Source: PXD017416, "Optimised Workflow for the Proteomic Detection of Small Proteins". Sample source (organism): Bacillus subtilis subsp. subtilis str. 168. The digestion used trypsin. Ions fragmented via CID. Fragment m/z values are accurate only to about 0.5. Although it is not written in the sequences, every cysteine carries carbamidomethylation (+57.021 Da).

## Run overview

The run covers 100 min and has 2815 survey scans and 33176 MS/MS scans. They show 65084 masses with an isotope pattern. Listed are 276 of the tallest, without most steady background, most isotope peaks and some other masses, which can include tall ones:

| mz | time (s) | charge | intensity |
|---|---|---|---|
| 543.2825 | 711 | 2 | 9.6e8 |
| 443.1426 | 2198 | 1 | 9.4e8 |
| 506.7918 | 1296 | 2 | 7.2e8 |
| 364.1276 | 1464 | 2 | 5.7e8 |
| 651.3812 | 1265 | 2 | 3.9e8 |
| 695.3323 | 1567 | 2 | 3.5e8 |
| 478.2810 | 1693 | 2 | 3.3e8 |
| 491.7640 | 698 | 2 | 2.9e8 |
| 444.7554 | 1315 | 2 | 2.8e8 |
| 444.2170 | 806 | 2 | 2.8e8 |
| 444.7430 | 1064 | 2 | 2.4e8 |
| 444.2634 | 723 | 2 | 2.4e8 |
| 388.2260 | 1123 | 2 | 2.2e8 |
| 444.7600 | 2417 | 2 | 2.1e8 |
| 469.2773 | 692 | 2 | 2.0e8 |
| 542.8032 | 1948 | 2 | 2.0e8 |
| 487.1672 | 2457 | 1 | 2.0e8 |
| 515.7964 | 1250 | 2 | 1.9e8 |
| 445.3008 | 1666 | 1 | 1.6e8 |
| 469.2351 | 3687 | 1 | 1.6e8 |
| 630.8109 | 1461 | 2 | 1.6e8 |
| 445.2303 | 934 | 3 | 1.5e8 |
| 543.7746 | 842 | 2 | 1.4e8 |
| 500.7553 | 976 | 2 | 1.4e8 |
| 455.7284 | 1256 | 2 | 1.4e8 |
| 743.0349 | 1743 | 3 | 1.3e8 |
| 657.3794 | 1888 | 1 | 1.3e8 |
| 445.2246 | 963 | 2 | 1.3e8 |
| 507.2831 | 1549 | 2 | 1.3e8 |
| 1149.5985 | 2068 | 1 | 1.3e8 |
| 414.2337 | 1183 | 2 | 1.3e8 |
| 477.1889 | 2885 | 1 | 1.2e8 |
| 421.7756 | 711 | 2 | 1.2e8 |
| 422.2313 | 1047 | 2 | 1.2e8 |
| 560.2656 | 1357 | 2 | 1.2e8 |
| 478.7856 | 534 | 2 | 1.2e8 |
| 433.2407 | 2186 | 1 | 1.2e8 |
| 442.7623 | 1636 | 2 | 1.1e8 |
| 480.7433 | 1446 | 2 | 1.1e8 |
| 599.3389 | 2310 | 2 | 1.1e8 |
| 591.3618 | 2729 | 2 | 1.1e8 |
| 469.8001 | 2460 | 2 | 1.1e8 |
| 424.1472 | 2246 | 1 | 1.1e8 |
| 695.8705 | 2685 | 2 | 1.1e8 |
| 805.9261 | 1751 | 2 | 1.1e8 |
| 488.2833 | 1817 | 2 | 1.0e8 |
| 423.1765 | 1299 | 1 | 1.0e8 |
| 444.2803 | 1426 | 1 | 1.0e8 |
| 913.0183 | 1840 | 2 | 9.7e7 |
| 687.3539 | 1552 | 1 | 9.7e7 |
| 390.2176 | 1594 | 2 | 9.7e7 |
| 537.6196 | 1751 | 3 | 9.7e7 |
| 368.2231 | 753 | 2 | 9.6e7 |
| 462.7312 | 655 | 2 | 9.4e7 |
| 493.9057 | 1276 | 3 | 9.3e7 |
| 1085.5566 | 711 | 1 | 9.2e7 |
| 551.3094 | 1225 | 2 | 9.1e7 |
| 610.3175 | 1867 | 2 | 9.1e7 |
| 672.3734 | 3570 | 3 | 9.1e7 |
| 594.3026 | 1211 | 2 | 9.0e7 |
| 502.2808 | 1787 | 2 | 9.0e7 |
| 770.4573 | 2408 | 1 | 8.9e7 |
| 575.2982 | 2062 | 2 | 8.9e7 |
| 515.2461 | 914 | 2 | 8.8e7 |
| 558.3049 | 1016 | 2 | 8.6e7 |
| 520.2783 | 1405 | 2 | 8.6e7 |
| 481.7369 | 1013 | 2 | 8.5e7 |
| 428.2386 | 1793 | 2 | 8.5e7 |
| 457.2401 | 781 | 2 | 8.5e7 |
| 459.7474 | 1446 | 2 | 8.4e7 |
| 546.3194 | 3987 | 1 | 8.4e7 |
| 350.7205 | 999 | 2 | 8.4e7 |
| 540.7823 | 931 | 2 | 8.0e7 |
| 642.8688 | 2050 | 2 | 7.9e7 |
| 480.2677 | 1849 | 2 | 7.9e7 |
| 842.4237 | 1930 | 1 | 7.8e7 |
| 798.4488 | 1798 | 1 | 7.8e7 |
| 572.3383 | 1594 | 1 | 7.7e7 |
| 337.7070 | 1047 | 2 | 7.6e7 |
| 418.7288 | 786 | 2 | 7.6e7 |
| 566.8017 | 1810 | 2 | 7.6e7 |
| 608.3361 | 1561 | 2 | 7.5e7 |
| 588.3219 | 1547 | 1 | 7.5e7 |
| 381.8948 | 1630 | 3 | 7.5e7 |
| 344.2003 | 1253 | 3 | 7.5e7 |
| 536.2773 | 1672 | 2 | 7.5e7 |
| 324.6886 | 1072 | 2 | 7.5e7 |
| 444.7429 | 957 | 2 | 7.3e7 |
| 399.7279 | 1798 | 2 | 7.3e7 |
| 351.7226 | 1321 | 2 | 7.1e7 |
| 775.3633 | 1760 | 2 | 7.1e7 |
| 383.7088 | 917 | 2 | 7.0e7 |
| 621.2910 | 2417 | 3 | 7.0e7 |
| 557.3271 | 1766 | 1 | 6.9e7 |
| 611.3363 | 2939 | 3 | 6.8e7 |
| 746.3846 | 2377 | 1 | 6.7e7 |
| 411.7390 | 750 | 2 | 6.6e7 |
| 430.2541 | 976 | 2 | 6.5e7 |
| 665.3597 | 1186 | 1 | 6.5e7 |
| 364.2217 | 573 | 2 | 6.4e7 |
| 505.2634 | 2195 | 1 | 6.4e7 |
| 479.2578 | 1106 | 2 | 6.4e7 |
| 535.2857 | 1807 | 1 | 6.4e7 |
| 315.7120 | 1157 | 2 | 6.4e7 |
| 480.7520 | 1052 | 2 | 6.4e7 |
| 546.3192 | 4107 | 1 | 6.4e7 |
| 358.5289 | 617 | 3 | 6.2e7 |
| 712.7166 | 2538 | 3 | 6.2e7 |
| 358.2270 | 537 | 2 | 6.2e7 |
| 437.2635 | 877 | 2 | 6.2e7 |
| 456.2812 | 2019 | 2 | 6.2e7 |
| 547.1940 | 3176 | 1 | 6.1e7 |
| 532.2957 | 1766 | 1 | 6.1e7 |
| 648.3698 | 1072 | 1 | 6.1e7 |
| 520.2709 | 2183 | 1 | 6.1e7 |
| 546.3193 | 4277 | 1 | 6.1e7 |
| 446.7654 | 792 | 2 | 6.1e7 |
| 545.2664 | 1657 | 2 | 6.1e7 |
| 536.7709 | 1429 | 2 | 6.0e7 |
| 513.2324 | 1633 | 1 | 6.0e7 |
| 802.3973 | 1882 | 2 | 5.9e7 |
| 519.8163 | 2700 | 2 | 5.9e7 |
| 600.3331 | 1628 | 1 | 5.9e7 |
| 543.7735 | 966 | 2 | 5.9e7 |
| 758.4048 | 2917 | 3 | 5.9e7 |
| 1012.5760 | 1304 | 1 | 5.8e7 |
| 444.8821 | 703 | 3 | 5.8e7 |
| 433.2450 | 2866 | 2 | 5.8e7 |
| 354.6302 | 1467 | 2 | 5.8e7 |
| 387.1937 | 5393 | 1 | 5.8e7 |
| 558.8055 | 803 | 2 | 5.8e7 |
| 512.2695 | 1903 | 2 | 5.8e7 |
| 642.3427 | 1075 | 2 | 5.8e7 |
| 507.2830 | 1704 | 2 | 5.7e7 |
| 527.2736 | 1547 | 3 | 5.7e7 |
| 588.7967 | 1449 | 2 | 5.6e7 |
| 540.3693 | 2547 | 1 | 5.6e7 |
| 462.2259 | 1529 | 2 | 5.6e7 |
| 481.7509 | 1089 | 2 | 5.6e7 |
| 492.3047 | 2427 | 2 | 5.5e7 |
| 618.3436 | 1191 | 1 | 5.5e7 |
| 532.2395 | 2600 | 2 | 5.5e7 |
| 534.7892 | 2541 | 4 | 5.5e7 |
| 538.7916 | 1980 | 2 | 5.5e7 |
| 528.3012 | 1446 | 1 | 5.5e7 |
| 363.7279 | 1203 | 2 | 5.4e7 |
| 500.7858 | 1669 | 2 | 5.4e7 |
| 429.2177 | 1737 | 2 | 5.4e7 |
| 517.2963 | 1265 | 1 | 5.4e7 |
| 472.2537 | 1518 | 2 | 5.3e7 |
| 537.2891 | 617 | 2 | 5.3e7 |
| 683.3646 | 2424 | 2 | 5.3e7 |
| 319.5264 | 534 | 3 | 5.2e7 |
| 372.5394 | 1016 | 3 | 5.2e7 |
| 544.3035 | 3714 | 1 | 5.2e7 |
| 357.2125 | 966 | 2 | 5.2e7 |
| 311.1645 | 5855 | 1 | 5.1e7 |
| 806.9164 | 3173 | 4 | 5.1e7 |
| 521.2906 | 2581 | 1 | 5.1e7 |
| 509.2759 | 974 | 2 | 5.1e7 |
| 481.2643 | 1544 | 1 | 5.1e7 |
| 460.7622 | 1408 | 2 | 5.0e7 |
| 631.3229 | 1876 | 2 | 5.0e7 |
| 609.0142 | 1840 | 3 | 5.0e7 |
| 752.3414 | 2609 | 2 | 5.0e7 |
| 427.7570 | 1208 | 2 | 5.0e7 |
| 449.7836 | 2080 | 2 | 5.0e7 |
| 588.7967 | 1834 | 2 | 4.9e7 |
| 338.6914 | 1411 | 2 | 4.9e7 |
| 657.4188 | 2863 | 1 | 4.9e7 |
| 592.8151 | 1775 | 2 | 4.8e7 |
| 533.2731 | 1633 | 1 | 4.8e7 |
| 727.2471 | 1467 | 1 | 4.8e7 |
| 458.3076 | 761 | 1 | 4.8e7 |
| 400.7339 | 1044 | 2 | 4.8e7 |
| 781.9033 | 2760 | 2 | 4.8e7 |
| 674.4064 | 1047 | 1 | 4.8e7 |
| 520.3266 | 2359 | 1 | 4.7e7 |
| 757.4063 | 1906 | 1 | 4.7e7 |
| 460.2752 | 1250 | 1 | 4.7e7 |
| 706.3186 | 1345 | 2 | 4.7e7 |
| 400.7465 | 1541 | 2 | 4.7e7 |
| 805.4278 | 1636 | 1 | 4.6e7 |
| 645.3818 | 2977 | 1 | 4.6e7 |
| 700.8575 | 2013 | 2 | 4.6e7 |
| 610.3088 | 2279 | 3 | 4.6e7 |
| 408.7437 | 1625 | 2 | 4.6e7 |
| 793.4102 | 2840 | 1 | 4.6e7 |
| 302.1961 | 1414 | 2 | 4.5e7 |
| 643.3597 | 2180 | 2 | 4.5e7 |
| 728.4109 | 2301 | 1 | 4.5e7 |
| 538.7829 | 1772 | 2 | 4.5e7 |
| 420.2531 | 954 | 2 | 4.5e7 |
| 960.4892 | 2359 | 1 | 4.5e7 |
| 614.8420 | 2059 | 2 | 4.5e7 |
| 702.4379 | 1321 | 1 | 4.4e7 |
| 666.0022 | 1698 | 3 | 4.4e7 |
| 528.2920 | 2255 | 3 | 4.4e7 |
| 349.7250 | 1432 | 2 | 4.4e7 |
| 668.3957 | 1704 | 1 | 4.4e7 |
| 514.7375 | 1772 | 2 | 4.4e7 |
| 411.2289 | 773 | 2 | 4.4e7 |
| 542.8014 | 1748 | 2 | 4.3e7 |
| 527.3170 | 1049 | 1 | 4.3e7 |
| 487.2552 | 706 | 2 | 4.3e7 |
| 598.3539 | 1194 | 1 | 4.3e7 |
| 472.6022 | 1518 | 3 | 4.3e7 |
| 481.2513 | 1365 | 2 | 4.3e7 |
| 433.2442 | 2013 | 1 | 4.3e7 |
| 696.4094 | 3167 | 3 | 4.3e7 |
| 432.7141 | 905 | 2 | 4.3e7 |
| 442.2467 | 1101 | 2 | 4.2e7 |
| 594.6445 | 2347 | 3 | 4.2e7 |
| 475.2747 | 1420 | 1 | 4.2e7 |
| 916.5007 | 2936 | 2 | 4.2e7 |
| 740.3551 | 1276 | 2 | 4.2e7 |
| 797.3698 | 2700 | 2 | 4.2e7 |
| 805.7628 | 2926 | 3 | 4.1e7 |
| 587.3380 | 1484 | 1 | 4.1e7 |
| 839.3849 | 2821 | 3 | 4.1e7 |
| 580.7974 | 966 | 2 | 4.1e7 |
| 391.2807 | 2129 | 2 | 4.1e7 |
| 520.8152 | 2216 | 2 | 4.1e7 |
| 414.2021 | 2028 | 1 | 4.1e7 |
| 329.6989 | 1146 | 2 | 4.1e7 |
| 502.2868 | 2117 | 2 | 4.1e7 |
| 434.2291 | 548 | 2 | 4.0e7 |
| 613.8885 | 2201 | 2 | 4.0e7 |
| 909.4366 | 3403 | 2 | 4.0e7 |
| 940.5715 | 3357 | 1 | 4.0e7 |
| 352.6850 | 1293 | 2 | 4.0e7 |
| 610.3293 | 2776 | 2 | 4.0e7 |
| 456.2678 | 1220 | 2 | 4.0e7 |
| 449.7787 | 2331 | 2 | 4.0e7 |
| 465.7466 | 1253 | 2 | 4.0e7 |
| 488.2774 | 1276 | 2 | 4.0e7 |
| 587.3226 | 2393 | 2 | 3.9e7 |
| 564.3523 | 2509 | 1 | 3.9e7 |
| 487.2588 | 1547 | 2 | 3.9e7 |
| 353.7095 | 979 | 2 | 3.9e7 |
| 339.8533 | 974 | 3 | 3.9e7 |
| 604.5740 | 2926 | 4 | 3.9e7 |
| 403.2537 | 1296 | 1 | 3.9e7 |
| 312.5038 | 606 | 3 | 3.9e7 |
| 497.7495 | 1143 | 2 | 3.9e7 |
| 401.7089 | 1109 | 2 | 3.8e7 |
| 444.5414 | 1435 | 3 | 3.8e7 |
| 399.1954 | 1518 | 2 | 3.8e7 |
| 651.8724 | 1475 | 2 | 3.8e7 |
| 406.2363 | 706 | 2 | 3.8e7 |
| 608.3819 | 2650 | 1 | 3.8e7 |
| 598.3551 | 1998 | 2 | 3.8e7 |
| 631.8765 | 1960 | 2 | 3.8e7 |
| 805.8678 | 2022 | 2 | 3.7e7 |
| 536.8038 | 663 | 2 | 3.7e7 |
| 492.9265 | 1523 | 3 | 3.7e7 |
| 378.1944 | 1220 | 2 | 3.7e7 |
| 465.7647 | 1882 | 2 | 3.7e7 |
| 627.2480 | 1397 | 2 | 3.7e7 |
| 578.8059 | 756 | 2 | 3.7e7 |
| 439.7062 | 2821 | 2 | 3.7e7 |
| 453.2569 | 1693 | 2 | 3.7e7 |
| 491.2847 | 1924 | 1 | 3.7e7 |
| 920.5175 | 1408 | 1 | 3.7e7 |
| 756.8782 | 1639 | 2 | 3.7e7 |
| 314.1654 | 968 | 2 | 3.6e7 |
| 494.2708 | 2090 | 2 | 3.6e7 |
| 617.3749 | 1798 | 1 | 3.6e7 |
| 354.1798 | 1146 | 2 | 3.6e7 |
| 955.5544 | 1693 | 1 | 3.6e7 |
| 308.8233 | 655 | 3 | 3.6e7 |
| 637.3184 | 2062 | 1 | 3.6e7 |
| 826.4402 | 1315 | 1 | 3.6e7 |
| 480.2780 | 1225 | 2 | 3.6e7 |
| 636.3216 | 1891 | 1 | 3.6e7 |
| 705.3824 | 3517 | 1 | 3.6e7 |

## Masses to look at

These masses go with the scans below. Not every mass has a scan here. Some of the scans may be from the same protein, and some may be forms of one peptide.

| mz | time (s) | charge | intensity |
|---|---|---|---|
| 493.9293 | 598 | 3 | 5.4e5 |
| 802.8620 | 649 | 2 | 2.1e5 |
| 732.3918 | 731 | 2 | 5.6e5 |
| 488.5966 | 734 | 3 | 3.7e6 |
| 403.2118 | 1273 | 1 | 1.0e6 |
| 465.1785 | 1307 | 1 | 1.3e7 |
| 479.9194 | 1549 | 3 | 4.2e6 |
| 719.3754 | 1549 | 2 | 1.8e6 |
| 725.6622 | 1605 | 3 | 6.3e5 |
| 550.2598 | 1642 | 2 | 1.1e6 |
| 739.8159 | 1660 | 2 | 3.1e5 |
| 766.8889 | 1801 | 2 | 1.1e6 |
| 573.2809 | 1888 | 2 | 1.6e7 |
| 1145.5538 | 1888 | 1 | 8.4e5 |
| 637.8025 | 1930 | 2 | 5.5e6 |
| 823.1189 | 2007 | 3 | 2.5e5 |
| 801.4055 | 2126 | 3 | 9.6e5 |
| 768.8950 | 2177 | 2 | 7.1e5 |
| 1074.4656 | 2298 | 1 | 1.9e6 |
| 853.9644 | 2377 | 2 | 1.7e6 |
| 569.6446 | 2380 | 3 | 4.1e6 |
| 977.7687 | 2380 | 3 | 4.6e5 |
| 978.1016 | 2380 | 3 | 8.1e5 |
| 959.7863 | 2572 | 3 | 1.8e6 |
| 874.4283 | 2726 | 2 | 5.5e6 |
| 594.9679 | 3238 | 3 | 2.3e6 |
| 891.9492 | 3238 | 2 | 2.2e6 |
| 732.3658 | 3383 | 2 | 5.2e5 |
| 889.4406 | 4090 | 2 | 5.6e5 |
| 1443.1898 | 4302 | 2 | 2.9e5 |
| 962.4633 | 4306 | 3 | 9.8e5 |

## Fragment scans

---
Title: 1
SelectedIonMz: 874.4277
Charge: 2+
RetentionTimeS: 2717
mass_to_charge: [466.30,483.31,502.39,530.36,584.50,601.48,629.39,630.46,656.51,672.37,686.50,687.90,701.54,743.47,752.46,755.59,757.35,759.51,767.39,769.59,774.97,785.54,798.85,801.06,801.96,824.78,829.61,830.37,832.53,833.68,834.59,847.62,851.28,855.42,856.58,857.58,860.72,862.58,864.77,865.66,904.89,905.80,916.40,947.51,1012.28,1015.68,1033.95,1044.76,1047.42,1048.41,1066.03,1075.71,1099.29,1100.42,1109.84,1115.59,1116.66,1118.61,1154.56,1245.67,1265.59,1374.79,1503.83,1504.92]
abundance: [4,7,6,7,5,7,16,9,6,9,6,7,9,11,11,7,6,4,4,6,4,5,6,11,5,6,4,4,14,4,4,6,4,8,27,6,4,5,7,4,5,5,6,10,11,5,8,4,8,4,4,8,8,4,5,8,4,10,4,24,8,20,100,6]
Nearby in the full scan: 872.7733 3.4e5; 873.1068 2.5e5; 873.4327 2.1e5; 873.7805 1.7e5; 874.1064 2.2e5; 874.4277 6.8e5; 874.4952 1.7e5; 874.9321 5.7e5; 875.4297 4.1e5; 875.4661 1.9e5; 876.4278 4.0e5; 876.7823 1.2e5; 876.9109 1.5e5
Rank 1: KIQIFAMDQGIEEPE [99%]
Interpreted peaks: [(916.40, "y8"), (1047.42, "y9"), (1118.61, "y10"), (1265.59, "y11"), (483.31, "b4"), (630.46, "b5"), (701.54, "b6"), (832.53, "b7"), (947.51, "b8"), (1075.71, "b9"), (1245.67, "b11"), (1374.79, "b12"), (1503.83, "b13"), (752.46, "b13++"), (801.06, "b14++"), (466.30, "b4-NH3"), (1115.59, "b10-NH3"), (743.47, "b13-H2O++"), (833.68, "b7 M+1"), (1048.41, "y9 M+1"), (1116.66, "b10-NH3 M+1"), (1504.92, "b13 M+1")]

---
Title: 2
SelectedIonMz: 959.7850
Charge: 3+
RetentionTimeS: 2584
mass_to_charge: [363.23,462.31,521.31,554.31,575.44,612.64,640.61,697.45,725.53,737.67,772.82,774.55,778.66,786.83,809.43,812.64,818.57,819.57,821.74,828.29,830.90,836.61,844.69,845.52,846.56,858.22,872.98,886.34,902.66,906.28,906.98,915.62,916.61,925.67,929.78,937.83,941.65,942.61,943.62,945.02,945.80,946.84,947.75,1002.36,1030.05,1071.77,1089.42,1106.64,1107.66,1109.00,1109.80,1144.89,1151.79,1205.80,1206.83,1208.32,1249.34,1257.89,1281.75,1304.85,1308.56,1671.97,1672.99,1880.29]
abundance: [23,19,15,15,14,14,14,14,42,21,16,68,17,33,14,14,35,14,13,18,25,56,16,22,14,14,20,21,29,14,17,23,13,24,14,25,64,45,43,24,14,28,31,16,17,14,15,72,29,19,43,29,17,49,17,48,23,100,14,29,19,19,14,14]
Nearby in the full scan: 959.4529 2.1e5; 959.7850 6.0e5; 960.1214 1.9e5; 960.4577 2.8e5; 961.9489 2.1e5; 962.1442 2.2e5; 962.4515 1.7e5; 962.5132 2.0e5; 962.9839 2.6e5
Rank 1: VDMENAGADVVDKEVVVCQDQLVTSR at M+1 [65%] / VDMEN[+0.9840]AGADVVDKEVVVCQDQLVTSR [15%] / something else [20%]
Interpreted peaks for the first candidate: [(363.23, "y3"), (462.31, "y4"), (575.44, "y5"), (818.57, "y7"), (946.84, "y8"), (1106.64, "y9"), (1205.80, "y10"), (1304.85, "y11"), (830.90, "y14++"), (697.45, "y18+++"), (1144.89, "y21++"), (844.69, "y23+++"), (737.67, "b14++"), (786.83, "b15++"), (1671.97, "b16"), (836.61, "b16++"), (1030.05, "b19++"), (1151.79, "b21++"), (1208.32, "b22++"), (1257.89, "b23++"), (1308.56, "b24++"), (1071.77, "y19-H2O++"), (886.34, "b17++ or b9-NH3"), (819.57, "y7 M+1"), (1107.66, "y9 M+1"), (1206.83, "y10 M+1"), (1672.99, "b16 M+1")]

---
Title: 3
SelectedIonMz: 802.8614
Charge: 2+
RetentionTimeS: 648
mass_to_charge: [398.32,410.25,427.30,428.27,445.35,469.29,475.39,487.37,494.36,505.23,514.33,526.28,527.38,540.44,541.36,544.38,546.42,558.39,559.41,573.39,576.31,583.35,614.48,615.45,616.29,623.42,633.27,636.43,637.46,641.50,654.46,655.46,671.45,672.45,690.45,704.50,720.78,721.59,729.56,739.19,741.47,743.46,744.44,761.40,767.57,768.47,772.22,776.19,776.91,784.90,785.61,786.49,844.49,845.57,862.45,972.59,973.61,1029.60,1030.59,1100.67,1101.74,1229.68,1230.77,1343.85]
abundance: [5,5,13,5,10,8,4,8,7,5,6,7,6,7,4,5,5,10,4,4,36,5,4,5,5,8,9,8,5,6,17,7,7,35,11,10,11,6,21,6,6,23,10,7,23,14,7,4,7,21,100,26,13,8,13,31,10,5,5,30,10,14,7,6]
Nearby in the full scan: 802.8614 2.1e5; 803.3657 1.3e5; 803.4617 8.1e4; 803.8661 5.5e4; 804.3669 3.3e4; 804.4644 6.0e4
Rank 1: LREQSETQGAENNE [99%]
Interpreted peaks: [(505.23, "y4"), (576.31, "y5"), (633.27, "y6"), (761.40, "y7"), (862.45, "y8"), (527.38, "b4"), (614.48, "b5"), (743.46, "b6"), (844.49, "b7"), (972.59, "b8"), (1029.60, "b9"), (1100.67, "b10"), (1229.68, "b11"), (1343.85, "b12"), (672.45, "b12++"), (729.56, "b13++"), (558.39, "y5-H2O"), (559.41, "y5-H2O M+1"), (744.44, "b6 M+1"), (845.57, "b7 M+1"), (973.61, "b8 M+1"), (1101.74, "b10 M+1"), (1230.77, "b11 M+1")]

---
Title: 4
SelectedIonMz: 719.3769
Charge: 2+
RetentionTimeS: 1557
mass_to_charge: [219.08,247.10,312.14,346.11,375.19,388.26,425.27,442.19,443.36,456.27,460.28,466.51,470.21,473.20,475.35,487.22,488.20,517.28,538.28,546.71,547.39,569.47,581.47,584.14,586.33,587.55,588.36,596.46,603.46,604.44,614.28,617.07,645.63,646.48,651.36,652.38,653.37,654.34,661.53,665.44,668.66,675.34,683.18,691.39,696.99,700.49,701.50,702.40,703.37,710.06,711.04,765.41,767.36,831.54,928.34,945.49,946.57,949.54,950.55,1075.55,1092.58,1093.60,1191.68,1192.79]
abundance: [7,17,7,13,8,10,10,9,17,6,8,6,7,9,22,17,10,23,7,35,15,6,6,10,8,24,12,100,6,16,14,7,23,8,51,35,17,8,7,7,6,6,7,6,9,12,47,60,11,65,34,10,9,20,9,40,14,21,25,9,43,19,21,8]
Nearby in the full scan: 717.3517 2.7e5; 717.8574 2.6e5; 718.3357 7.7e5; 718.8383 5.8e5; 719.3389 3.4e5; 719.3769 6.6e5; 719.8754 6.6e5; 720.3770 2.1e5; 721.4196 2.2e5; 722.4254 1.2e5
Rank 1: FVVFNEGKEVNR [99%]
Interpreted peaks: [(388.26, "y3"), (517.28, "y4"), (702.40, "y6"), (831.54, "y7"), (945.49, "y8"), (473.20, "y8++"), (1092.58, "y9"), (546.71, "y9++"), (1191.68, "y10"), (596.46, "y10++"), (247.10, "b2"), (346.11, "b3"), (1075.55, "y9-NH3"), (475.35, "b4-H2O"), (219.08, "a2"), (765.41, "a7"), (710.06, "p-H2O++"), (703.37, "y6 M+1"), (946.57, "y8 M+1"), (1093.60, "y9 M+1"), (1192.79, "y10 M+1")]

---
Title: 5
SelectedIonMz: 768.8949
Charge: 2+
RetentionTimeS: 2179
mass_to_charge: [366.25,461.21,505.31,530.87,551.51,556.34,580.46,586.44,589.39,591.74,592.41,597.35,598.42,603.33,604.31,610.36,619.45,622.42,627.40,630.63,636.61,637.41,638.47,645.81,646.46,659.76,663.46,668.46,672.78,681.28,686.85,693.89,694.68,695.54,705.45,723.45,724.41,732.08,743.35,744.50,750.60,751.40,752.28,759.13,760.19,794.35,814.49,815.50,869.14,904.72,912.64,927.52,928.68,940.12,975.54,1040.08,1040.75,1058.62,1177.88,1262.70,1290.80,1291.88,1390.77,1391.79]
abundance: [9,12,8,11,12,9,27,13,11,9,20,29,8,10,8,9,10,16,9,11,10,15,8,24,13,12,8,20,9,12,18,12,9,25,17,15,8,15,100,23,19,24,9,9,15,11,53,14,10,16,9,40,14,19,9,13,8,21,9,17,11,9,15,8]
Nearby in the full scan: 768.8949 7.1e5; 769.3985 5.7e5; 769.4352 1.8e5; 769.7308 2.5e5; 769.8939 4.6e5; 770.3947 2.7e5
Rank 1: SMFLMLAPKNEKQ [99%]
Interpreted peaks: [(646.46, "y5"), (743.35, "y6"), (814.49, "y7"), (927.52, "y8"), (1058.62, "y9"), (586.44, "y10++"), (366.25, "b3"), (610.36, "b5"), (723.45, "b6"), (794.35, "b7"), (1262.70, "b11"), (1390.77, "b12"), (461.21, "b4-H2O"), (705.45, "b6-H2O"), (760.19, "p-H2O++"), (724.41, "b6 M+1"), (744.50, "y6 M+1"), (815.50, "y7 M+1"), (928.68, "y8 M+1"), (1391.79, "b12 M+1")]

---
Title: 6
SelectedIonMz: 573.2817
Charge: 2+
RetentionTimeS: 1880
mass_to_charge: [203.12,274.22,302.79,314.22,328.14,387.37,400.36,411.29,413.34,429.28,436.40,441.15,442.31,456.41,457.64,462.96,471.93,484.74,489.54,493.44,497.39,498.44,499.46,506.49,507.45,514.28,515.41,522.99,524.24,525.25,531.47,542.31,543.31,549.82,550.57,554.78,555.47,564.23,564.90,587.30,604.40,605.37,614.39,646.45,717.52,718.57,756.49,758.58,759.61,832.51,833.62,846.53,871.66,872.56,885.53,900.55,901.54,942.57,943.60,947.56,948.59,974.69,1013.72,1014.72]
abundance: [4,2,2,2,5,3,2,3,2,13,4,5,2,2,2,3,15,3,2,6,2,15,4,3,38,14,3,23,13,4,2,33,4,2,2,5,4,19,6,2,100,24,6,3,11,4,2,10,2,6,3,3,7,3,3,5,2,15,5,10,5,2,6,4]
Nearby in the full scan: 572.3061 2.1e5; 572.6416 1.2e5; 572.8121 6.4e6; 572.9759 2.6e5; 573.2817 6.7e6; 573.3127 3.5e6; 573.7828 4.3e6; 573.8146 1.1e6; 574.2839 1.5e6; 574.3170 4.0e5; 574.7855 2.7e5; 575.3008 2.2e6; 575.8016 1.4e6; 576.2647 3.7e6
Rank 1: TPDDIPAFNR [99%]
Interpreted peaks: [(436.40, "y3"), (507.45, "y4"), (604.40, "y5"), (302.79, "y5++"), (717.52, "y6"), (832.51, "y7"), (947.56, "y8"), (522.99, "y9++"), (314.22, "b3"), (429.28, "b4"), (542.31, "b5"), (411.29, "b4-H2O"), (564.23, "p-H2O++"), (543.31, "b5 M+1"), (605.37, "y5 M+1"), (718.57, "y6 M+1"), (833.62, "y7 M+1"), (948.59, "y8 M+1")]

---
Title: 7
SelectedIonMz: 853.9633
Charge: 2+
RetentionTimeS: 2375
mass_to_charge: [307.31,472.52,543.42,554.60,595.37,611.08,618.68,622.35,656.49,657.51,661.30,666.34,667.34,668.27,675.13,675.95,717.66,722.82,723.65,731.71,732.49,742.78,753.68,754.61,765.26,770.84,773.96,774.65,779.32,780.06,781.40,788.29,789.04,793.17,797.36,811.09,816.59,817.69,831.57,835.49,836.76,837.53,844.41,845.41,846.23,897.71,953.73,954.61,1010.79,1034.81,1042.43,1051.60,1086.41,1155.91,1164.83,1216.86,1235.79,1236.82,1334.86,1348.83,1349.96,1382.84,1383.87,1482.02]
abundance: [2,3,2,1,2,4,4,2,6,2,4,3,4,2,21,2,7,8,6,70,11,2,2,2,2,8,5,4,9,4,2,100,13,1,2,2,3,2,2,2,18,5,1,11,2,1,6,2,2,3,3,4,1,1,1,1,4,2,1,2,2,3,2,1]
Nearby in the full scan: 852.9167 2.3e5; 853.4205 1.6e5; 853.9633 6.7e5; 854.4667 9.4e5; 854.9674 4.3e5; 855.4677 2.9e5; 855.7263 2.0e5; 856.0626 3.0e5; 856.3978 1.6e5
Rank 1: KPVFAICHGPQLLIN [90%]
Interpreted peaks: [(1051.60, "y9"), (1382.84, "y12"), (543.42, "b5"), (656.49, "b6"), (816.59, "b7"), (953.73, "b8"), (1348.83, "b12"), (675.13, "b12++"), (731.71, "b13++"), (788.29, "b14++"), (307.31, "b3-H2O"), (779.32, "b14-H2O++"), (845.41, "p-H2O++"), (657.51, "b6 M+1"), (817.69, "b7 M+1"), (954.61, "b8 M+1"), (1349.96, "b12 M+1"), (1383.87, "y12 M+1")]

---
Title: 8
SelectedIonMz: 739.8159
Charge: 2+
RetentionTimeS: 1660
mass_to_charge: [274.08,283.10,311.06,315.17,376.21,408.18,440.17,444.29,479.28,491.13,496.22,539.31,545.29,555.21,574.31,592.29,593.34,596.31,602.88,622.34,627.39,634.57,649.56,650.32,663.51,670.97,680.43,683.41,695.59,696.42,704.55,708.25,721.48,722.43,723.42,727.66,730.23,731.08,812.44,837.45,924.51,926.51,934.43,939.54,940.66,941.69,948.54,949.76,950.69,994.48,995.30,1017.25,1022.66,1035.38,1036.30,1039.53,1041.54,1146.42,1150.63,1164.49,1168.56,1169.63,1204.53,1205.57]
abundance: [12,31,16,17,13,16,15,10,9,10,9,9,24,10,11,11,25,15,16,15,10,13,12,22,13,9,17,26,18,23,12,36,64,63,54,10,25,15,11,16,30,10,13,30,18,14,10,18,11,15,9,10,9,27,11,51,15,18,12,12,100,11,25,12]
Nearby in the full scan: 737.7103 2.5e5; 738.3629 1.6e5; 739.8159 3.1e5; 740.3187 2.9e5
Rank 1: YFEDSEYTEPAK [99%]
Interpreted peaks: [(315.17, "y3"), (444.29, "y4"), (545.29, "y5"), (708.25, "y6"), (837.45, "y7"), (924.51, "y8"), (1039.53, "y9"), (1168.56, "y10"), (311.06, "b2"), (440.17, "b3"), (555.21, "b4"), (934.43, "b7"), (1035.38, "b8"), (1164.49, "b9"), (1146.42, "b9-H2O"), (283.10, "a2"), (1036.30, "b8 M+1"), (1169.63, "y10 M+1")]

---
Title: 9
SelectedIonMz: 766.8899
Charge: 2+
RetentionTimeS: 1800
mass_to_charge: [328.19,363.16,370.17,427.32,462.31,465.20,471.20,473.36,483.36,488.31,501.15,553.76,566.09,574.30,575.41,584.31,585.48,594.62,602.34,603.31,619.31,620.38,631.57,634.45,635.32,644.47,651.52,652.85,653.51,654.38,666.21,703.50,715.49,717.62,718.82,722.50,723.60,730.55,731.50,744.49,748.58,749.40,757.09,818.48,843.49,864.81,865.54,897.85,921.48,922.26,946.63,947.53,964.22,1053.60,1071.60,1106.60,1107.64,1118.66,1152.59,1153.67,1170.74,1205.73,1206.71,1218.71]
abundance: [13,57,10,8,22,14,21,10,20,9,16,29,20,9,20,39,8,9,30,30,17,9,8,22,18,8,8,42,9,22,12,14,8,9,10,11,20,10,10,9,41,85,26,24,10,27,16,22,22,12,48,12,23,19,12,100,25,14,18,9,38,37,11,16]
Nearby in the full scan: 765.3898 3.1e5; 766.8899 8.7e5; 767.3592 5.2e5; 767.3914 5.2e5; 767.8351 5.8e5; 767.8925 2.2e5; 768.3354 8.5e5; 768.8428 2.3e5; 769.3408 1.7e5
Rank 1: EVVVCQDQLVTSR [99%]
Interpreted peaks: [(363.16, "y3"), (462.31, "y4"), (575.41, "y5"), (703.50, "y6"), (818.48, "y7"), (946.63, "y8"), (1106.60, "y9"), (1205.73, "y10"), (652.85, "y11++"), (328.19, "b3"), (427.32, "b4"), (715.49, "b6"), (1071.60, "b9"), (1170.74, "b10"), (1053.60, "b9-H2O"), (1152.59, "b10-H2O"), (947.53, "y8 M+1"), (1107.64, "y9 M+1"), (1153.67, "b10-H2O M+1"), (1206.71, "y10 M+1")]

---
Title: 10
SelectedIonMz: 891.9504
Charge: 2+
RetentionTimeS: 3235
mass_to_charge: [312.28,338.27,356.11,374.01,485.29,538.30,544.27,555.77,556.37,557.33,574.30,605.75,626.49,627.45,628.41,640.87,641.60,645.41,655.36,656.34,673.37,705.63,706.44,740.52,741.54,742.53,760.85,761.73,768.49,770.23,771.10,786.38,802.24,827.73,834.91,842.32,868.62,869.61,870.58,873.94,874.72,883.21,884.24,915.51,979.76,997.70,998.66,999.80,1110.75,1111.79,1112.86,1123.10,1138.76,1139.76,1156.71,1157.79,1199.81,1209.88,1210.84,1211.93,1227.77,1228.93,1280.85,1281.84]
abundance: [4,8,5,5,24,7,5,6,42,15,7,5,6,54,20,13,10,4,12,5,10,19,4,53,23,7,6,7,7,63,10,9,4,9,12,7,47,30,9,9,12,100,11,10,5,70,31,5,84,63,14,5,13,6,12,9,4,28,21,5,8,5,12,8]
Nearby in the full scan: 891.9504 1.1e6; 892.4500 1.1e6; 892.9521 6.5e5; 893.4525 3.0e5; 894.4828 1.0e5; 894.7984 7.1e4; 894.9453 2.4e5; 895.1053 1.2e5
Rank 1: EDEEAVLEKIAAFYR [99%]
Interpreted peaks: [(338.27, "y2"), (556.37, "y4"), (627.45, "y5"), (740.52, "y6"), (868.62, "y7"), (997.70, "y8"), (1110.75, "y9"), (1209.88, "y10"), (1280.85, "y11"), (705.63, "y12++"), (770.23, "y13++"), (827.73, "y14++"), (574.30, "b5"), (673.37, "b6"), (786.38, "b7"), (915.51, "b8"), (1156.71, "b10"), (1227.77, "b11"), (538.30, "y4-H2O"), (979.76, "y8-H2O"), (356.11, "b3-H2O"), (655.36, "b6-H2O"), (768.49, "b7-H2O"), (1138.76, "b10-H2O"), (645.41, "a6"), (1199.81, "a11"), (485.29, "b4-H2O or y3"), (883.21, "p-H2O++"), (557.33, "y4 M+1"), (628.41, "y5 M+1"), (741.54, "y6 M+1"), (869.61, "y7 M+1"), (998.66, "y8 M+1"), (1111.79, "y9 M+1"), (1157.79, "b10 M+1"), (1210.84, "y10 M+1"), (1228.93, "b11 M+1")]

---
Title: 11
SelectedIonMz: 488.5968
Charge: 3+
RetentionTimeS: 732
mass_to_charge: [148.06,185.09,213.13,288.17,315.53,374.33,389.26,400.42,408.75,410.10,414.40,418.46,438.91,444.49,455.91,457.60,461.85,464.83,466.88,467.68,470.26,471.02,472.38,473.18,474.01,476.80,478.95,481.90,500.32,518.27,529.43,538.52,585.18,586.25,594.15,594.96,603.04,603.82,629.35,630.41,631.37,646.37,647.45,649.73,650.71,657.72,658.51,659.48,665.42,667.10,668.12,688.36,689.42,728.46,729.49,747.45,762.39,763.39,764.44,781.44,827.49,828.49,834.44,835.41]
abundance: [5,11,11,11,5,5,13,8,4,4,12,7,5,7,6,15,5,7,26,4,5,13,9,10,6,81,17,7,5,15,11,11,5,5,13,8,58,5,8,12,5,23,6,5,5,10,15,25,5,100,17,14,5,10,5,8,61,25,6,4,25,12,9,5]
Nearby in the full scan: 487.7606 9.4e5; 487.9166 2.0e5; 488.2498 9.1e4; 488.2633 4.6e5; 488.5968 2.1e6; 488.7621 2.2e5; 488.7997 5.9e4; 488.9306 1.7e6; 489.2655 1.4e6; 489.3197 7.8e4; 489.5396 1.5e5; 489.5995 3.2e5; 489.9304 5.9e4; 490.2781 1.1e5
Rank 1: MKKIESTQELEK [99%]
Interpreted peaks: [(389.26, "y3"), (518.27, "y4"), (646.37, "y5"), (747.45, "y6"), (374.33, "y6++"), (834.44, "y7"), (603.04, "y10++"), (667.10, "y11++"), (630.41, "b5"), (538.52, "b9++"), (659.48, "b11++"), (500.32, "y4-H2O"), (629.35, "y5-NH3"), (529.43, "b9-H2O++"), (631.37, "b5 M+1"), (647.45, "y5 M+1"), (835.41, "y7 M+1")]

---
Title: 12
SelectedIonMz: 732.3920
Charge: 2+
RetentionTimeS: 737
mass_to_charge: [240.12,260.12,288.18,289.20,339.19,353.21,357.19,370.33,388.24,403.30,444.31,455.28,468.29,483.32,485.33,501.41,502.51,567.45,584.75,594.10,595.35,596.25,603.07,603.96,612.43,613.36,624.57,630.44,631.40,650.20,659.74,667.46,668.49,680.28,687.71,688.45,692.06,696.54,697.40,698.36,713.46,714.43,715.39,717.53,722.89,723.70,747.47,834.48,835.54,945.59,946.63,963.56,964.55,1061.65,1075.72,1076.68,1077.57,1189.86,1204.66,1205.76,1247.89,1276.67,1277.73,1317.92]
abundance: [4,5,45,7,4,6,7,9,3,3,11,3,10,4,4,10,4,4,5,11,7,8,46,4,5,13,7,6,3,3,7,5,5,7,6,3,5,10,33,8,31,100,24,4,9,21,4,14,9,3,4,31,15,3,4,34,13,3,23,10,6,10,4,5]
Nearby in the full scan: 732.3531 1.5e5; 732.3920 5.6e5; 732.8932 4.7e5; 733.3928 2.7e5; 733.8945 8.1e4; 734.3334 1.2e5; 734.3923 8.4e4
Same neutral mass as scan 11, at another charge and at about the same time. Shared peaks include that scan's b5, y6, y7 and y10++.
Rank 1: MKKIESTQELEK [99%]
Interpreted peaks: [(747.47, "y6"), (834.48, "y7"), (963.56, "y8"), (1076.68, "y9"), (1204.66, "y10"), (603.07, "y10++"), (260.12, "b2"), (388.24, "b3"), (501.41, "b4"), (630.44, "b5"), (717.53, "b6"), (946.63, "b8"), (1075.72, "b9"), (945.59, "y8-H2O"), (594.10, "y10-H2O++"), (370.33, "b3-H2O"), (483.32, "b4-H2O"), (612.43, "b5-H2O"), (613.36, "b5-NH3"), (723.70, "p-H2O++"), (502.51, "b4 M+1"), (835.54, "y7 M+1"), (964.55, "y8 M+1"), (1077.57, "y9 M+1"), (1205.76, "y10 M+1")]

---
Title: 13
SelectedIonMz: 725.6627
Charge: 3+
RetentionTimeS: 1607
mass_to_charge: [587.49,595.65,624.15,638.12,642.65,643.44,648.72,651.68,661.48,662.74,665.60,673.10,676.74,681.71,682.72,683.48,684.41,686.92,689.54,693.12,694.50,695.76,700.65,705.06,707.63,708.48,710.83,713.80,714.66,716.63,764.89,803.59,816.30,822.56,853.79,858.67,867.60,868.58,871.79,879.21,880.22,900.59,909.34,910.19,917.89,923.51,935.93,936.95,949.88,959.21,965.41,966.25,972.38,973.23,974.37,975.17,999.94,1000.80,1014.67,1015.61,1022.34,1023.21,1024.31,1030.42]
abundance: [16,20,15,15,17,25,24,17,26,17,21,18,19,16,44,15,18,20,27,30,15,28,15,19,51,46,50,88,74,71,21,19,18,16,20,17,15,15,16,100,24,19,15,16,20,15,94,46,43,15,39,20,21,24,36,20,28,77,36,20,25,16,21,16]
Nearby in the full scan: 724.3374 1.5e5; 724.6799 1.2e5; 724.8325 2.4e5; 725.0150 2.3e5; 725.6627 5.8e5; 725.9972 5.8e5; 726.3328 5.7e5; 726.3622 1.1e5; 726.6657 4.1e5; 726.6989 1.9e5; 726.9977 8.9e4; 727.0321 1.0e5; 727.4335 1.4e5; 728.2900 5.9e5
Rank 1: unknown

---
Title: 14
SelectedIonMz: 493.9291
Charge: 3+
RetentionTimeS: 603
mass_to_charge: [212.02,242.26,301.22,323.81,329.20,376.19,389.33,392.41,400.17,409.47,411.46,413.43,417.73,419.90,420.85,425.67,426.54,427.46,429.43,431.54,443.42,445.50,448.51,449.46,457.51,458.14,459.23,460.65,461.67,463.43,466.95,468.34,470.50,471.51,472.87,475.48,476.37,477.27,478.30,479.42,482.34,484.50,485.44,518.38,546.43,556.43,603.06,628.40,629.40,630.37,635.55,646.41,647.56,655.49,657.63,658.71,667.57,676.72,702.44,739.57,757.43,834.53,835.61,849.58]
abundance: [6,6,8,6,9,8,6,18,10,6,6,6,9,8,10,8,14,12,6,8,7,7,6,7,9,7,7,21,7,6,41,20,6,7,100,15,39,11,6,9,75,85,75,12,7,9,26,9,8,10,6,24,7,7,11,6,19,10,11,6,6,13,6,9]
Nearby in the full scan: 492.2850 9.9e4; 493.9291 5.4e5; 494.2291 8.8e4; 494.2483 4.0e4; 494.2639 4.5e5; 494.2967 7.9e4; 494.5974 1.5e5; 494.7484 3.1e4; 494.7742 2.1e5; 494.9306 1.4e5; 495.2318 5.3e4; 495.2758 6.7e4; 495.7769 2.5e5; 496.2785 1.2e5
Compared with scan 11, this peptide measures about 16.00 Da heavier. The peaks in common include that scan's y3 and y4. Shifted by that mass, divided by the ion's charge: that scan's b9++ to 546.43, b11++ to 667.57.
Rank 1: M[+15.9949]KKIESTQELEK [99%]
Interpreted peaks: [(389.33, "y3"), (518.38, "y4"), (546.43, "b9++"), (667.57, "b11++"), (472.87, "b8-H2O++"), (417.73, "y7++ or b7++"), (603.06, "y10++ or b10++"), (628.40, "b5-H2O or y5-H2O"), (646.41, "y5 or b5"), (834.53, "y7 or b7")]

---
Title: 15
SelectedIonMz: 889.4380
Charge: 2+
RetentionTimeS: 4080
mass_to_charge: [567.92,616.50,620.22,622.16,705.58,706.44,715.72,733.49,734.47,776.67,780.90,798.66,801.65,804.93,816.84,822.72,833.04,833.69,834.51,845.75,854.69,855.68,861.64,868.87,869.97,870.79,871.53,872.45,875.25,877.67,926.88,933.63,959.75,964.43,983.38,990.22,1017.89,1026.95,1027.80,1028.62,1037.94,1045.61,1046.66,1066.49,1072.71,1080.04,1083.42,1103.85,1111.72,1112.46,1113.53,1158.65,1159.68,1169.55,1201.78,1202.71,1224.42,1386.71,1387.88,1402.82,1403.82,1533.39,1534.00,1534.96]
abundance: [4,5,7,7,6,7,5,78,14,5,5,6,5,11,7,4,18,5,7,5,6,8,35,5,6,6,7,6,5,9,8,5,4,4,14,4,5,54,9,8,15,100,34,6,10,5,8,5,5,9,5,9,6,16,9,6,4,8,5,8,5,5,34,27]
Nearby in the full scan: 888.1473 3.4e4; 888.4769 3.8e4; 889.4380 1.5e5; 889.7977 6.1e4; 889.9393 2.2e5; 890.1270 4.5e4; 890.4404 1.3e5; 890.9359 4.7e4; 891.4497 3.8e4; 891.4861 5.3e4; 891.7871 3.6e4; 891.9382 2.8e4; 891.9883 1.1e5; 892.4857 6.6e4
Rank 1: FVEPFLPELEANFPE [99%]
Interpreted peaks: [(706.44, "y6"), (1045.61, "y9"), (1158.65, "y10"), (1402.82, "y12"), (733.49, "b6"), (959.75, "b8"), (1072.71, "b9"), (1201.78, "b10"), (1386.71, "b12"), (1534.00, "b13"), (705.58, "a6"), (734.47, "b6 M+1"), (1046.66, "y9 M+1"), (1159.68, "y10 M+1"), (1202.71, "b10 M+1"), (1387.88, "b12 M+1"), (1403.82, "y12 M+1"), (1534.96, "b13 M+1")]

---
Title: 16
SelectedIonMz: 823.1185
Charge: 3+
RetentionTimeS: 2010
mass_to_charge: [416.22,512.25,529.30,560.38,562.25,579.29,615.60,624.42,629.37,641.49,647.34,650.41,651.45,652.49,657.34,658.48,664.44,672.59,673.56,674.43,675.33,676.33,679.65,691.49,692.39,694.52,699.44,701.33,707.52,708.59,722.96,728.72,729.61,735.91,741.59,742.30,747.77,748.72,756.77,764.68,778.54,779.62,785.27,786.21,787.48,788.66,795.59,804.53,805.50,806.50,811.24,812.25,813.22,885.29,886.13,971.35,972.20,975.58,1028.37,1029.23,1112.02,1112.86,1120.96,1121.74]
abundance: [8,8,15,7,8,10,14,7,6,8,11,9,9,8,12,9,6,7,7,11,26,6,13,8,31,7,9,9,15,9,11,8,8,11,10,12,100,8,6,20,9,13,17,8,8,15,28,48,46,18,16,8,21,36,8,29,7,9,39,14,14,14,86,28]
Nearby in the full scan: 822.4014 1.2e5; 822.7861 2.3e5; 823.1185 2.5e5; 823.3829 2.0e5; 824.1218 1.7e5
Rank 1: LIGQN[+0.9840]GDQLGIKSRQEALEIAGR [75%] / LIGQNGDQLGIKSRQEALEIAGR at M+1 [5%] / something else [20%]
Interpreted peaks for the first candidate: [(416.22, "y4"), (615.60, "y11++"), (679.65, "y12++"), (735.91, "y13++"), (764.68, "y14++"), (885.29, "y16++"), (971.35, "y18++"), (1028.37, "y19++"), (1120.96, "y21++"), (747.77, "y21+++"), (699.44, "b7"), (741.59, "b14++")]

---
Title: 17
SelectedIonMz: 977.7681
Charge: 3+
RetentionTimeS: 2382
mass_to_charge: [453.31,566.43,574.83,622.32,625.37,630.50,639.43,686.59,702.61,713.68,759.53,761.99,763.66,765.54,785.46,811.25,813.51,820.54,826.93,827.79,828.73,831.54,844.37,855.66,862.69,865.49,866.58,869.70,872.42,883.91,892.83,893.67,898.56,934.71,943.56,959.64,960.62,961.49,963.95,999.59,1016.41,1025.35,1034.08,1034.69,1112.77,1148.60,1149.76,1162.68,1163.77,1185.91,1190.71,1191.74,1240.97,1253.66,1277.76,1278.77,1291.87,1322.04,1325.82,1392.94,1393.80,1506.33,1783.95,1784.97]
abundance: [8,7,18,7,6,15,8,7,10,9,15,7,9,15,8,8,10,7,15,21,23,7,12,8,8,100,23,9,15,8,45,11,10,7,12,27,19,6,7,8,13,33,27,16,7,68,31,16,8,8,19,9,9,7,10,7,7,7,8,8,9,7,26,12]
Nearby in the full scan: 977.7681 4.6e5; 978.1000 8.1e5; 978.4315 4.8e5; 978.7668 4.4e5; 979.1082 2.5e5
Rank 1: TINKYSYEYYTLDEPSVPDAEYDR [99%]
Interpreted peaks: [(453.31, "y3"), (865.49, "y7"), (1148.60, "y10"), (574.83, "y10++"), (1277.76, "y11"), (639.43, "y11++"), (1392.94, "y12"), (999.59, "b8"), (1162.68, "b9"), (1325.82, "b10"), (827.79, "b13++"), (1783.95, "b14"), (892.83, "b14++"), (1034.08, "b17++"), (1322.04, "b22++"), (1025.35, "b17-H2O++"), (866.58, "y7 M+1"), (1149.76, "y10 M+1"), (1163.77, "b9 M+1"), (1278.77, "y11 M+1"), (1784.97, "b14 M+1")]

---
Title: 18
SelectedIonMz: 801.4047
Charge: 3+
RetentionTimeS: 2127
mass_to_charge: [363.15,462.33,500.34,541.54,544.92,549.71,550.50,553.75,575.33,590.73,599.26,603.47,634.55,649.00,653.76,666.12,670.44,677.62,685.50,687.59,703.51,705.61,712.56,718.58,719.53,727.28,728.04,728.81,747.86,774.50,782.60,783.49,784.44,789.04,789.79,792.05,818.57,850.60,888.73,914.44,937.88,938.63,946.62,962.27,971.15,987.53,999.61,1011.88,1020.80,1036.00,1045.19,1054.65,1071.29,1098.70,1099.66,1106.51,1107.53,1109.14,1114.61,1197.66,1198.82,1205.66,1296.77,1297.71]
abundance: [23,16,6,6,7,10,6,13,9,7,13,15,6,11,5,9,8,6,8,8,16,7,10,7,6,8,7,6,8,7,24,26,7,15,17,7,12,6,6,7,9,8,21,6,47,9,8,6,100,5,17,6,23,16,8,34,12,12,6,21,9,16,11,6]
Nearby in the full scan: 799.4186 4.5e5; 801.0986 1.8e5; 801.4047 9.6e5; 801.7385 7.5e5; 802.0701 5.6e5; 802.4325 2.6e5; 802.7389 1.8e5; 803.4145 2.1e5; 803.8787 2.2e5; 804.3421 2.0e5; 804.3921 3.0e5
Against scan 9, the neutral mass is about 869.43 Da heavier. Recurring here: scan 9's y3, y4, y5, y6, y7, y8, y9 and y10. Shifted by that mass: that scan's b3 to 1197.66 (b12 here), b4 to 1296.77 (b13 here).
Rank 1: NAGADVVDKEVVVCQDQLVTSR [99%]
Interpreted peaks: [(363.15, "y3"), (462.33, "y4"), (575.33, "y5"), (703.51, "y6"), (818.57, "y7"), (946.62, "y8"), (1106.51, "y9"), (1205.66, "y10"), (603.47, "y10++"), (888.73, "y15++"), (937.88, "y16++"), (987.53, "y17++"), (1045.19, "y18++"), (1109.14, "y20++"), (999.61, "b10"), (1098.70, "b11"), (549.71, "b11++"), (1197.66, "b12"), (1296.77, "b13"), (649.00, "b13++"), (850.60, "b16++"), (914.44, "b17++"), (971.15, "b18++"), (1020.80, "b19++"), (1071.29, "b20++"), (1114.61, "b21++"), (685.50, "y6-H2O"), (1099.66, "b11 M+1"), (1107.53, "y9 M+1"), (1198.82, "b12 M+1"), (1297.71, "b13 M+1")]

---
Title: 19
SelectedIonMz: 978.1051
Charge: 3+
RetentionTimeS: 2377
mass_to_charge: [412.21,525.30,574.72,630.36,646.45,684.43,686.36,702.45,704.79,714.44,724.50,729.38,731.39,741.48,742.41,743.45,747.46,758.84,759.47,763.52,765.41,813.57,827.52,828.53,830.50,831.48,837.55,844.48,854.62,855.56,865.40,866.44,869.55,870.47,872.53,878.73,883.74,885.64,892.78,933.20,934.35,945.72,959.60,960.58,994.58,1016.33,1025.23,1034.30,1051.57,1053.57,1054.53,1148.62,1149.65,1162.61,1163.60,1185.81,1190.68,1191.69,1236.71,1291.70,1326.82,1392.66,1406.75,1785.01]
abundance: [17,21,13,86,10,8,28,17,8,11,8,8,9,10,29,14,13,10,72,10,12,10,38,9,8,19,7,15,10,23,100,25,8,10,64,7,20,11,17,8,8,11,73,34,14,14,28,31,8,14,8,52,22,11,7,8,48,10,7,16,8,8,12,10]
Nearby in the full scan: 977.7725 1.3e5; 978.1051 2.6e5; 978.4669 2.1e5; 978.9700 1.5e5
Compared with scan 17, the neutral mass is about 1.01 Da heavier. Recurring here: that scan's b14++, b17++, y7, y10, y10++ and y12.
Rank 1: TIN[+0.9840]KYSYEYYTLDEPSVPDAEYDR [85%] / something else [15%]
Interpreted peaks: [(865.40, "y7"), (1051.57, "y9"), (1148.62, "y10"), (574.72, "y10++"), (1392.66, "y12"), (885.64, "y15++"), (1326.82, "b10"), (714.44, "b11++"), (892.78, "b14++"), (1034.30, "b17++"), (866.44, "y7 M+1"), (1149.65, "y10 M+1")]

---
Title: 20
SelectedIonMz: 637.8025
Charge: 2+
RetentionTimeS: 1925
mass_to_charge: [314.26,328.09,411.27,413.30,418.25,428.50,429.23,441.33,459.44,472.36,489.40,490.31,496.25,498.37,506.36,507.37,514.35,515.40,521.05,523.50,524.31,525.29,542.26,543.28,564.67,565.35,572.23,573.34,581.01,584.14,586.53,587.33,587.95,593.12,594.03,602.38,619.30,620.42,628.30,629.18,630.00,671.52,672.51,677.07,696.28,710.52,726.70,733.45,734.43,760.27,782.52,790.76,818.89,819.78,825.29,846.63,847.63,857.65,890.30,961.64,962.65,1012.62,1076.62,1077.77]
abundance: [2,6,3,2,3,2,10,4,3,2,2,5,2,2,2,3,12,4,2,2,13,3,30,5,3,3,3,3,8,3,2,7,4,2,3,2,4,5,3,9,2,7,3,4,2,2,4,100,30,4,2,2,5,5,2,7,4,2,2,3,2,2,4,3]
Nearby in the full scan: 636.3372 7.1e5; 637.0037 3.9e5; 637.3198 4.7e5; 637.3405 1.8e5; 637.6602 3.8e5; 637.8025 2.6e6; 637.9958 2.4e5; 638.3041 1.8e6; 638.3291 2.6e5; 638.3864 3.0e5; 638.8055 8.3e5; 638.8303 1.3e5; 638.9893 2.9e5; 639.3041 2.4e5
Compared with scan 6, the neutral mass is about 129.04 Da heavier. Recurring here: that scan's b3, b4 and b5. Moved by the same mass: that scan's y3 to 565.35 (y4 here), y5 to 733.45 (y6 here), y6 to 846.63 (y7 here), y7 to 961.64 (y8 here), y8 to 1076.62 (y9 here).
Rank 1: TPDDIPAFNRE [99%]
Interpreted peaks: [(418.25, "y3"), (565.35, "y4"), (733.45, "y6"), (846.63, "y7"), (961.64, "y8"), (1076.62, "y9"), (587.33, "y10++"), (314.26, "b3"), (429.23, "b4"), (542.26, "b5"), (411.27, "b4-H2O"), (524.31, "b5-H2O"), (514.35, "a5"), (629.18, "p-H2O++"), (525.29, "b5-H2O M+1"), (543.28, "b5 M+1"), (734.43, "y6 M+1"), (847.63, "y7 M+1"), (962.65, "y8 M+1"), (1077.77, "y9 M+1")]

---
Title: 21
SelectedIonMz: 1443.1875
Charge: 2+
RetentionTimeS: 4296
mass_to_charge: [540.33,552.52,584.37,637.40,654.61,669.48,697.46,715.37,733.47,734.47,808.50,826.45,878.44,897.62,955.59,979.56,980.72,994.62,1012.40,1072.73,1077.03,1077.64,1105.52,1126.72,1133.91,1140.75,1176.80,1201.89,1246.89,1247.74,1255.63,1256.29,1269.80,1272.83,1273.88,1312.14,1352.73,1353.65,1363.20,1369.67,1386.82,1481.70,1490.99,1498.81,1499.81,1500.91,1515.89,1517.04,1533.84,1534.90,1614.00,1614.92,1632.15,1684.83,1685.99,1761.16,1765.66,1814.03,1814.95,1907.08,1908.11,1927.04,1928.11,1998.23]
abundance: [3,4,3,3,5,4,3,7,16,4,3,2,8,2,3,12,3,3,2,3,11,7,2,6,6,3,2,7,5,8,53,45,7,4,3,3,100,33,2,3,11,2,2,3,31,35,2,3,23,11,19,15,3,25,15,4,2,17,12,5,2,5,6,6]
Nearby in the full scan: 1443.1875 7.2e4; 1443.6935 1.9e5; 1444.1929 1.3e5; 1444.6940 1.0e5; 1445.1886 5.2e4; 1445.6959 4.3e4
Relative to scan 15, the neutral mass is about 1107.50 Da heavier. Recurring here: scan 15's b6, b9, b12 and b13. Shifted by that mass: scan 15's y6 to 1814.03 (y14 here).
Rank 1: FVEPFLPELEANFPEFTYYYVDR [99%]
Interpreted peaks: [(552.52, "y4"), (715.37, "y5"), (878.44, "y6"), (979.56, "y7"), (1126.72, "y8"), (1255.63, "y9"), (1352.73, "y10"), (1499.81, "y11"), (1684.83, "y13"), (1814.03, "y14"), (1927.04, "y15"), (1077.03, "y17++"), (733.47, "b6"), (1072.73, "b9"), (1272.83, "b11"), (1386.82, "b12"), (1533.84, "b13"), (1907.08, "b16"), (697.46, "y5-H2O"), (1481.70, "y11-H2O"), (1515.89, "b13-H2O"), (1614.00, "y12 or b14-NH3"), (734.47, "b6 M+1"), (980.72, "y7 M+1"), (1273.88, "b11 M+1"), (1353.65, "y10 M+1"), (1500.91, "y11 M+1"), (1534.90, "b13 M+1"), (1685.99, "y13 M+1"), (1814.95, "y14 M+1"), (1908.11, "b16 M+1"), (1928.11, "y15 M+1")]

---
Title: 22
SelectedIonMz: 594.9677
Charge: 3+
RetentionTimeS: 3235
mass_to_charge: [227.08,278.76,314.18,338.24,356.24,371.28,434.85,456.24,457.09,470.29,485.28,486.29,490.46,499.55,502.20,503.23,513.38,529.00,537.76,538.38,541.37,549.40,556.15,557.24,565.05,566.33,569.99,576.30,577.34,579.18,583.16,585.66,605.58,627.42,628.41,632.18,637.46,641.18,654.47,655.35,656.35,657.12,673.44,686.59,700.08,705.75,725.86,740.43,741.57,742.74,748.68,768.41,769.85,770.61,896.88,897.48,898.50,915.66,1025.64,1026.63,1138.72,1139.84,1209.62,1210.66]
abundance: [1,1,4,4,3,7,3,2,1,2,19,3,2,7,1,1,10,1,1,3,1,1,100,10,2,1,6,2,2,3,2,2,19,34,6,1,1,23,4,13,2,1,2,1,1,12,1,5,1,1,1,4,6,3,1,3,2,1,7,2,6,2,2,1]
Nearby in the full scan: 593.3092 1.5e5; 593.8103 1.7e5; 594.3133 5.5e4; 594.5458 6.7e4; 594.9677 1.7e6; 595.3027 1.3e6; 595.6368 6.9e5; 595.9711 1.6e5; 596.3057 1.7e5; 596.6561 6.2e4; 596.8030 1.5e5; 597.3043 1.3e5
The same neutral mass as scan 10, in a different charge state and at about the same time. Shared peaks include that scan's y2, y5, y6, y12++ and y13++.
Rank 1: EDEEAVLEKIAAFYR [99%]
Interpreted peaks: [(338.24, "y2"), (485.28, "y3"), (627.42, "y5"), (314.18, "y5++"), (740.43, "y6"), (434.85, "y7++"), (499.55, "y8++"), (705.75, "y12++"), (769.85, "y13++"), (538.38, "y4-H2O"), (356.24, "b3-H2O"), (655.35, "b6-H2O"), (768.41, "b7-H2O"), (897.48, "b8-H2O"), (513.38, "b9-H2O++"), (569.99, "b10-H2O++"), (556.15, "y9++ or y4"), (605.58, "y10++ or b11-H2O++"), (641.18, "y11++ or b12-H2O++"), (486.29, "y3 M+1"), (628.41, "y5 M+1"), (656.35, "b6-H2O M+1"), (741.57, "y6 M+1"), (898.50, "b8-H2O M+1")]

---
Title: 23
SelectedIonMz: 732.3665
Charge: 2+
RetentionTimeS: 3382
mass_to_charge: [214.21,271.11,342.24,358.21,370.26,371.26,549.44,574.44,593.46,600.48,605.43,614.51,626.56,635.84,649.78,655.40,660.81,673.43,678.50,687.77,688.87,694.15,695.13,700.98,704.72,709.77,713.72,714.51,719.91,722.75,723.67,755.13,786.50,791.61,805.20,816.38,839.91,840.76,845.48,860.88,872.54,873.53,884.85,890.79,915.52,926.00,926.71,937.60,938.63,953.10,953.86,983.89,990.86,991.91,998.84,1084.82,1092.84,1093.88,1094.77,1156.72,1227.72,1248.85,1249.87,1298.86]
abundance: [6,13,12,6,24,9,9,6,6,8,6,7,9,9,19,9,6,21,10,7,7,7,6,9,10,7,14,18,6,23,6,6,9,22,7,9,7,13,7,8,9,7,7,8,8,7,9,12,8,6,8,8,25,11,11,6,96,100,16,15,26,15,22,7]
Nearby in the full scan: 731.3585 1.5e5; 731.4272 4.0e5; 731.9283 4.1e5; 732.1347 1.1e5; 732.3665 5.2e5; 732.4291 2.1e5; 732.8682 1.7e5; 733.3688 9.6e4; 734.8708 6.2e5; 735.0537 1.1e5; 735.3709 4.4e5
Relative to scan 10, this peptide measures about 319.17 Da lighter. Shared peaks include that scan's b5, b6, b7, b8, b10 and b11. Moved by the same mass: that scan's y7 to 549.44 (y5 here), y8 to 678.50 (y6 here), y9 to 791.61 (y7 here), y10 to 890.79 (y8 here).
Rank 1: EDEEAVLEKIAAF [99%]
Interpreted peaks: [(549.44, "y5"), (678.50, "y6"), (791.61, "y7"), (890.79, "y8"), (574.44, "b5"), (673.43, "b6"), (786.50, "b7"), (915.52, "b8"), (1156.72, "b10"), (1227.72, "b11"), (614.51, "b11++"), (1298.86, "b12"), (655.40, "b6-H2O")]

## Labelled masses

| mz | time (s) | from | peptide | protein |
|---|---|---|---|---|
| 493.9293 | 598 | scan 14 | M[+15.9949]KKIESTQELEK | ytpP |
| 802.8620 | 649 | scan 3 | LREQSETQGAENNE | melE |
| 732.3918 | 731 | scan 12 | MKKIESTQELEK | ytpP |
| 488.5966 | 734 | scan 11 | MKKIESTQELEK | ytpP |
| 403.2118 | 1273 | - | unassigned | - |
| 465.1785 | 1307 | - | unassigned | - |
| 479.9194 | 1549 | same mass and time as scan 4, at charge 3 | FVVFNEGKEVNR | ytpP |
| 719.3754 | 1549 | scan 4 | FVVFNEGKEVNR | ytpP |
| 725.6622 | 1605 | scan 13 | unassigned | - |
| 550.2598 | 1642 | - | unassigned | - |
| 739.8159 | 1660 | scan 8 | YFEDSEYTEPAK | yfkM |
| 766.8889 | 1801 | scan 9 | EVVVCQDQLVTSR | yfkM |
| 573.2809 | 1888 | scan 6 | TPDDIPAFNR | yfkM |
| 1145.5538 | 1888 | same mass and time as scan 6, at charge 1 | TPDDIPAFNR | yfkM |
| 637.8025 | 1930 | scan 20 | TPDDIPAFNRE | yfkM |
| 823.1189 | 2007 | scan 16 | LIGQN[+0.9840]GDQLGIKSRQEALEIAGR (uncertain) | infC |
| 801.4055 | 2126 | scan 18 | NAGADVVDKEVVVCQDQLVTSR | yfkM |
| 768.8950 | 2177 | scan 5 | SMFLMLAPKNEKQ | infC |
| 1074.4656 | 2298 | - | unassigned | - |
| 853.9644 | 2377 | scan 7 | KPVFAICHGPQLLIN | yfkM |
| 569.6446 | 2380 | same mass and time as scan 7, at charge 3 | KPVFAICHGPQLLIN | yfkM |
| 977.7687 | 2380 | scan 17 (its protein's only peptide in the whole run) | TINKYSYEYYTLDEPSVPDAEYDR | ligA (rests on one peptide) |
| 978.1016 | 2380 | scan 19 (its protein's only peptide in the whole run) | TIN[+0.9840]KYSYEYYTLDEPSVPDAEYDR | ligA (rests on one peptide) |
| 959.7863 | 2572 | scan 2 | VDMENAGADVVDKEVVVCQDQLVTSR at M+1 (uncertain) | yfkM, if the peptide is right |
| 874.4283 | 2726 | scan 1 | KIQIFAMDQGIEEPE | swrD |
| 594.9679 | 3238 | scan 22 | EDEEAVLEKIAAFYR | swrD |
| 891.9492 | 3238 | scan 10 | EDEEAVLEKIAAFYR | swrD |
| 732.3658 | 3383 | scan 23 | EDEEAVLEKIAAF | swrD |
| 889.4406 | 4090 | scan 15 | FVEPFLPELEANFPE | ytpP |
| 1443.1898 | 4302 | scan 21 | FVEPFLPELEANFPEFTYYYVDR | ytpP |
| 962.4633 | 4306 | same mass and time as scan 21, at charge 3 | FVEPFLPELEANFPEFTYYYVDR | ytpP |

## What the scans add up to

- Scans 1, 10, 22 and 23: 3 peptides of Swarming motility protein SwrD (swrD, C0H412). These scans cover residues 42-71 of its 71 residues.
- Scans 4, 11, 12, 14, 15 and 21: 4 peptides of Thioredoxin-like protein YtpP (ytpP, O34357). These scans cover residues 1-12, 33-55 and 73-84 of its 107 residues.
- Scans 5 and 16: 2 peptides of Translation initiation factor IF-3 (infC, P55872). These scans cover residues 19-41 and 161-173 of its 173 residues.
- Scans 6, 7, 8, 9, 18 and 20: 6 peptides of General stress protein 18 (yfkM, P80876). These scans cover residues 12-23, 98-112 and 133-165 of its 172 residues. Scan 2 may belong here too.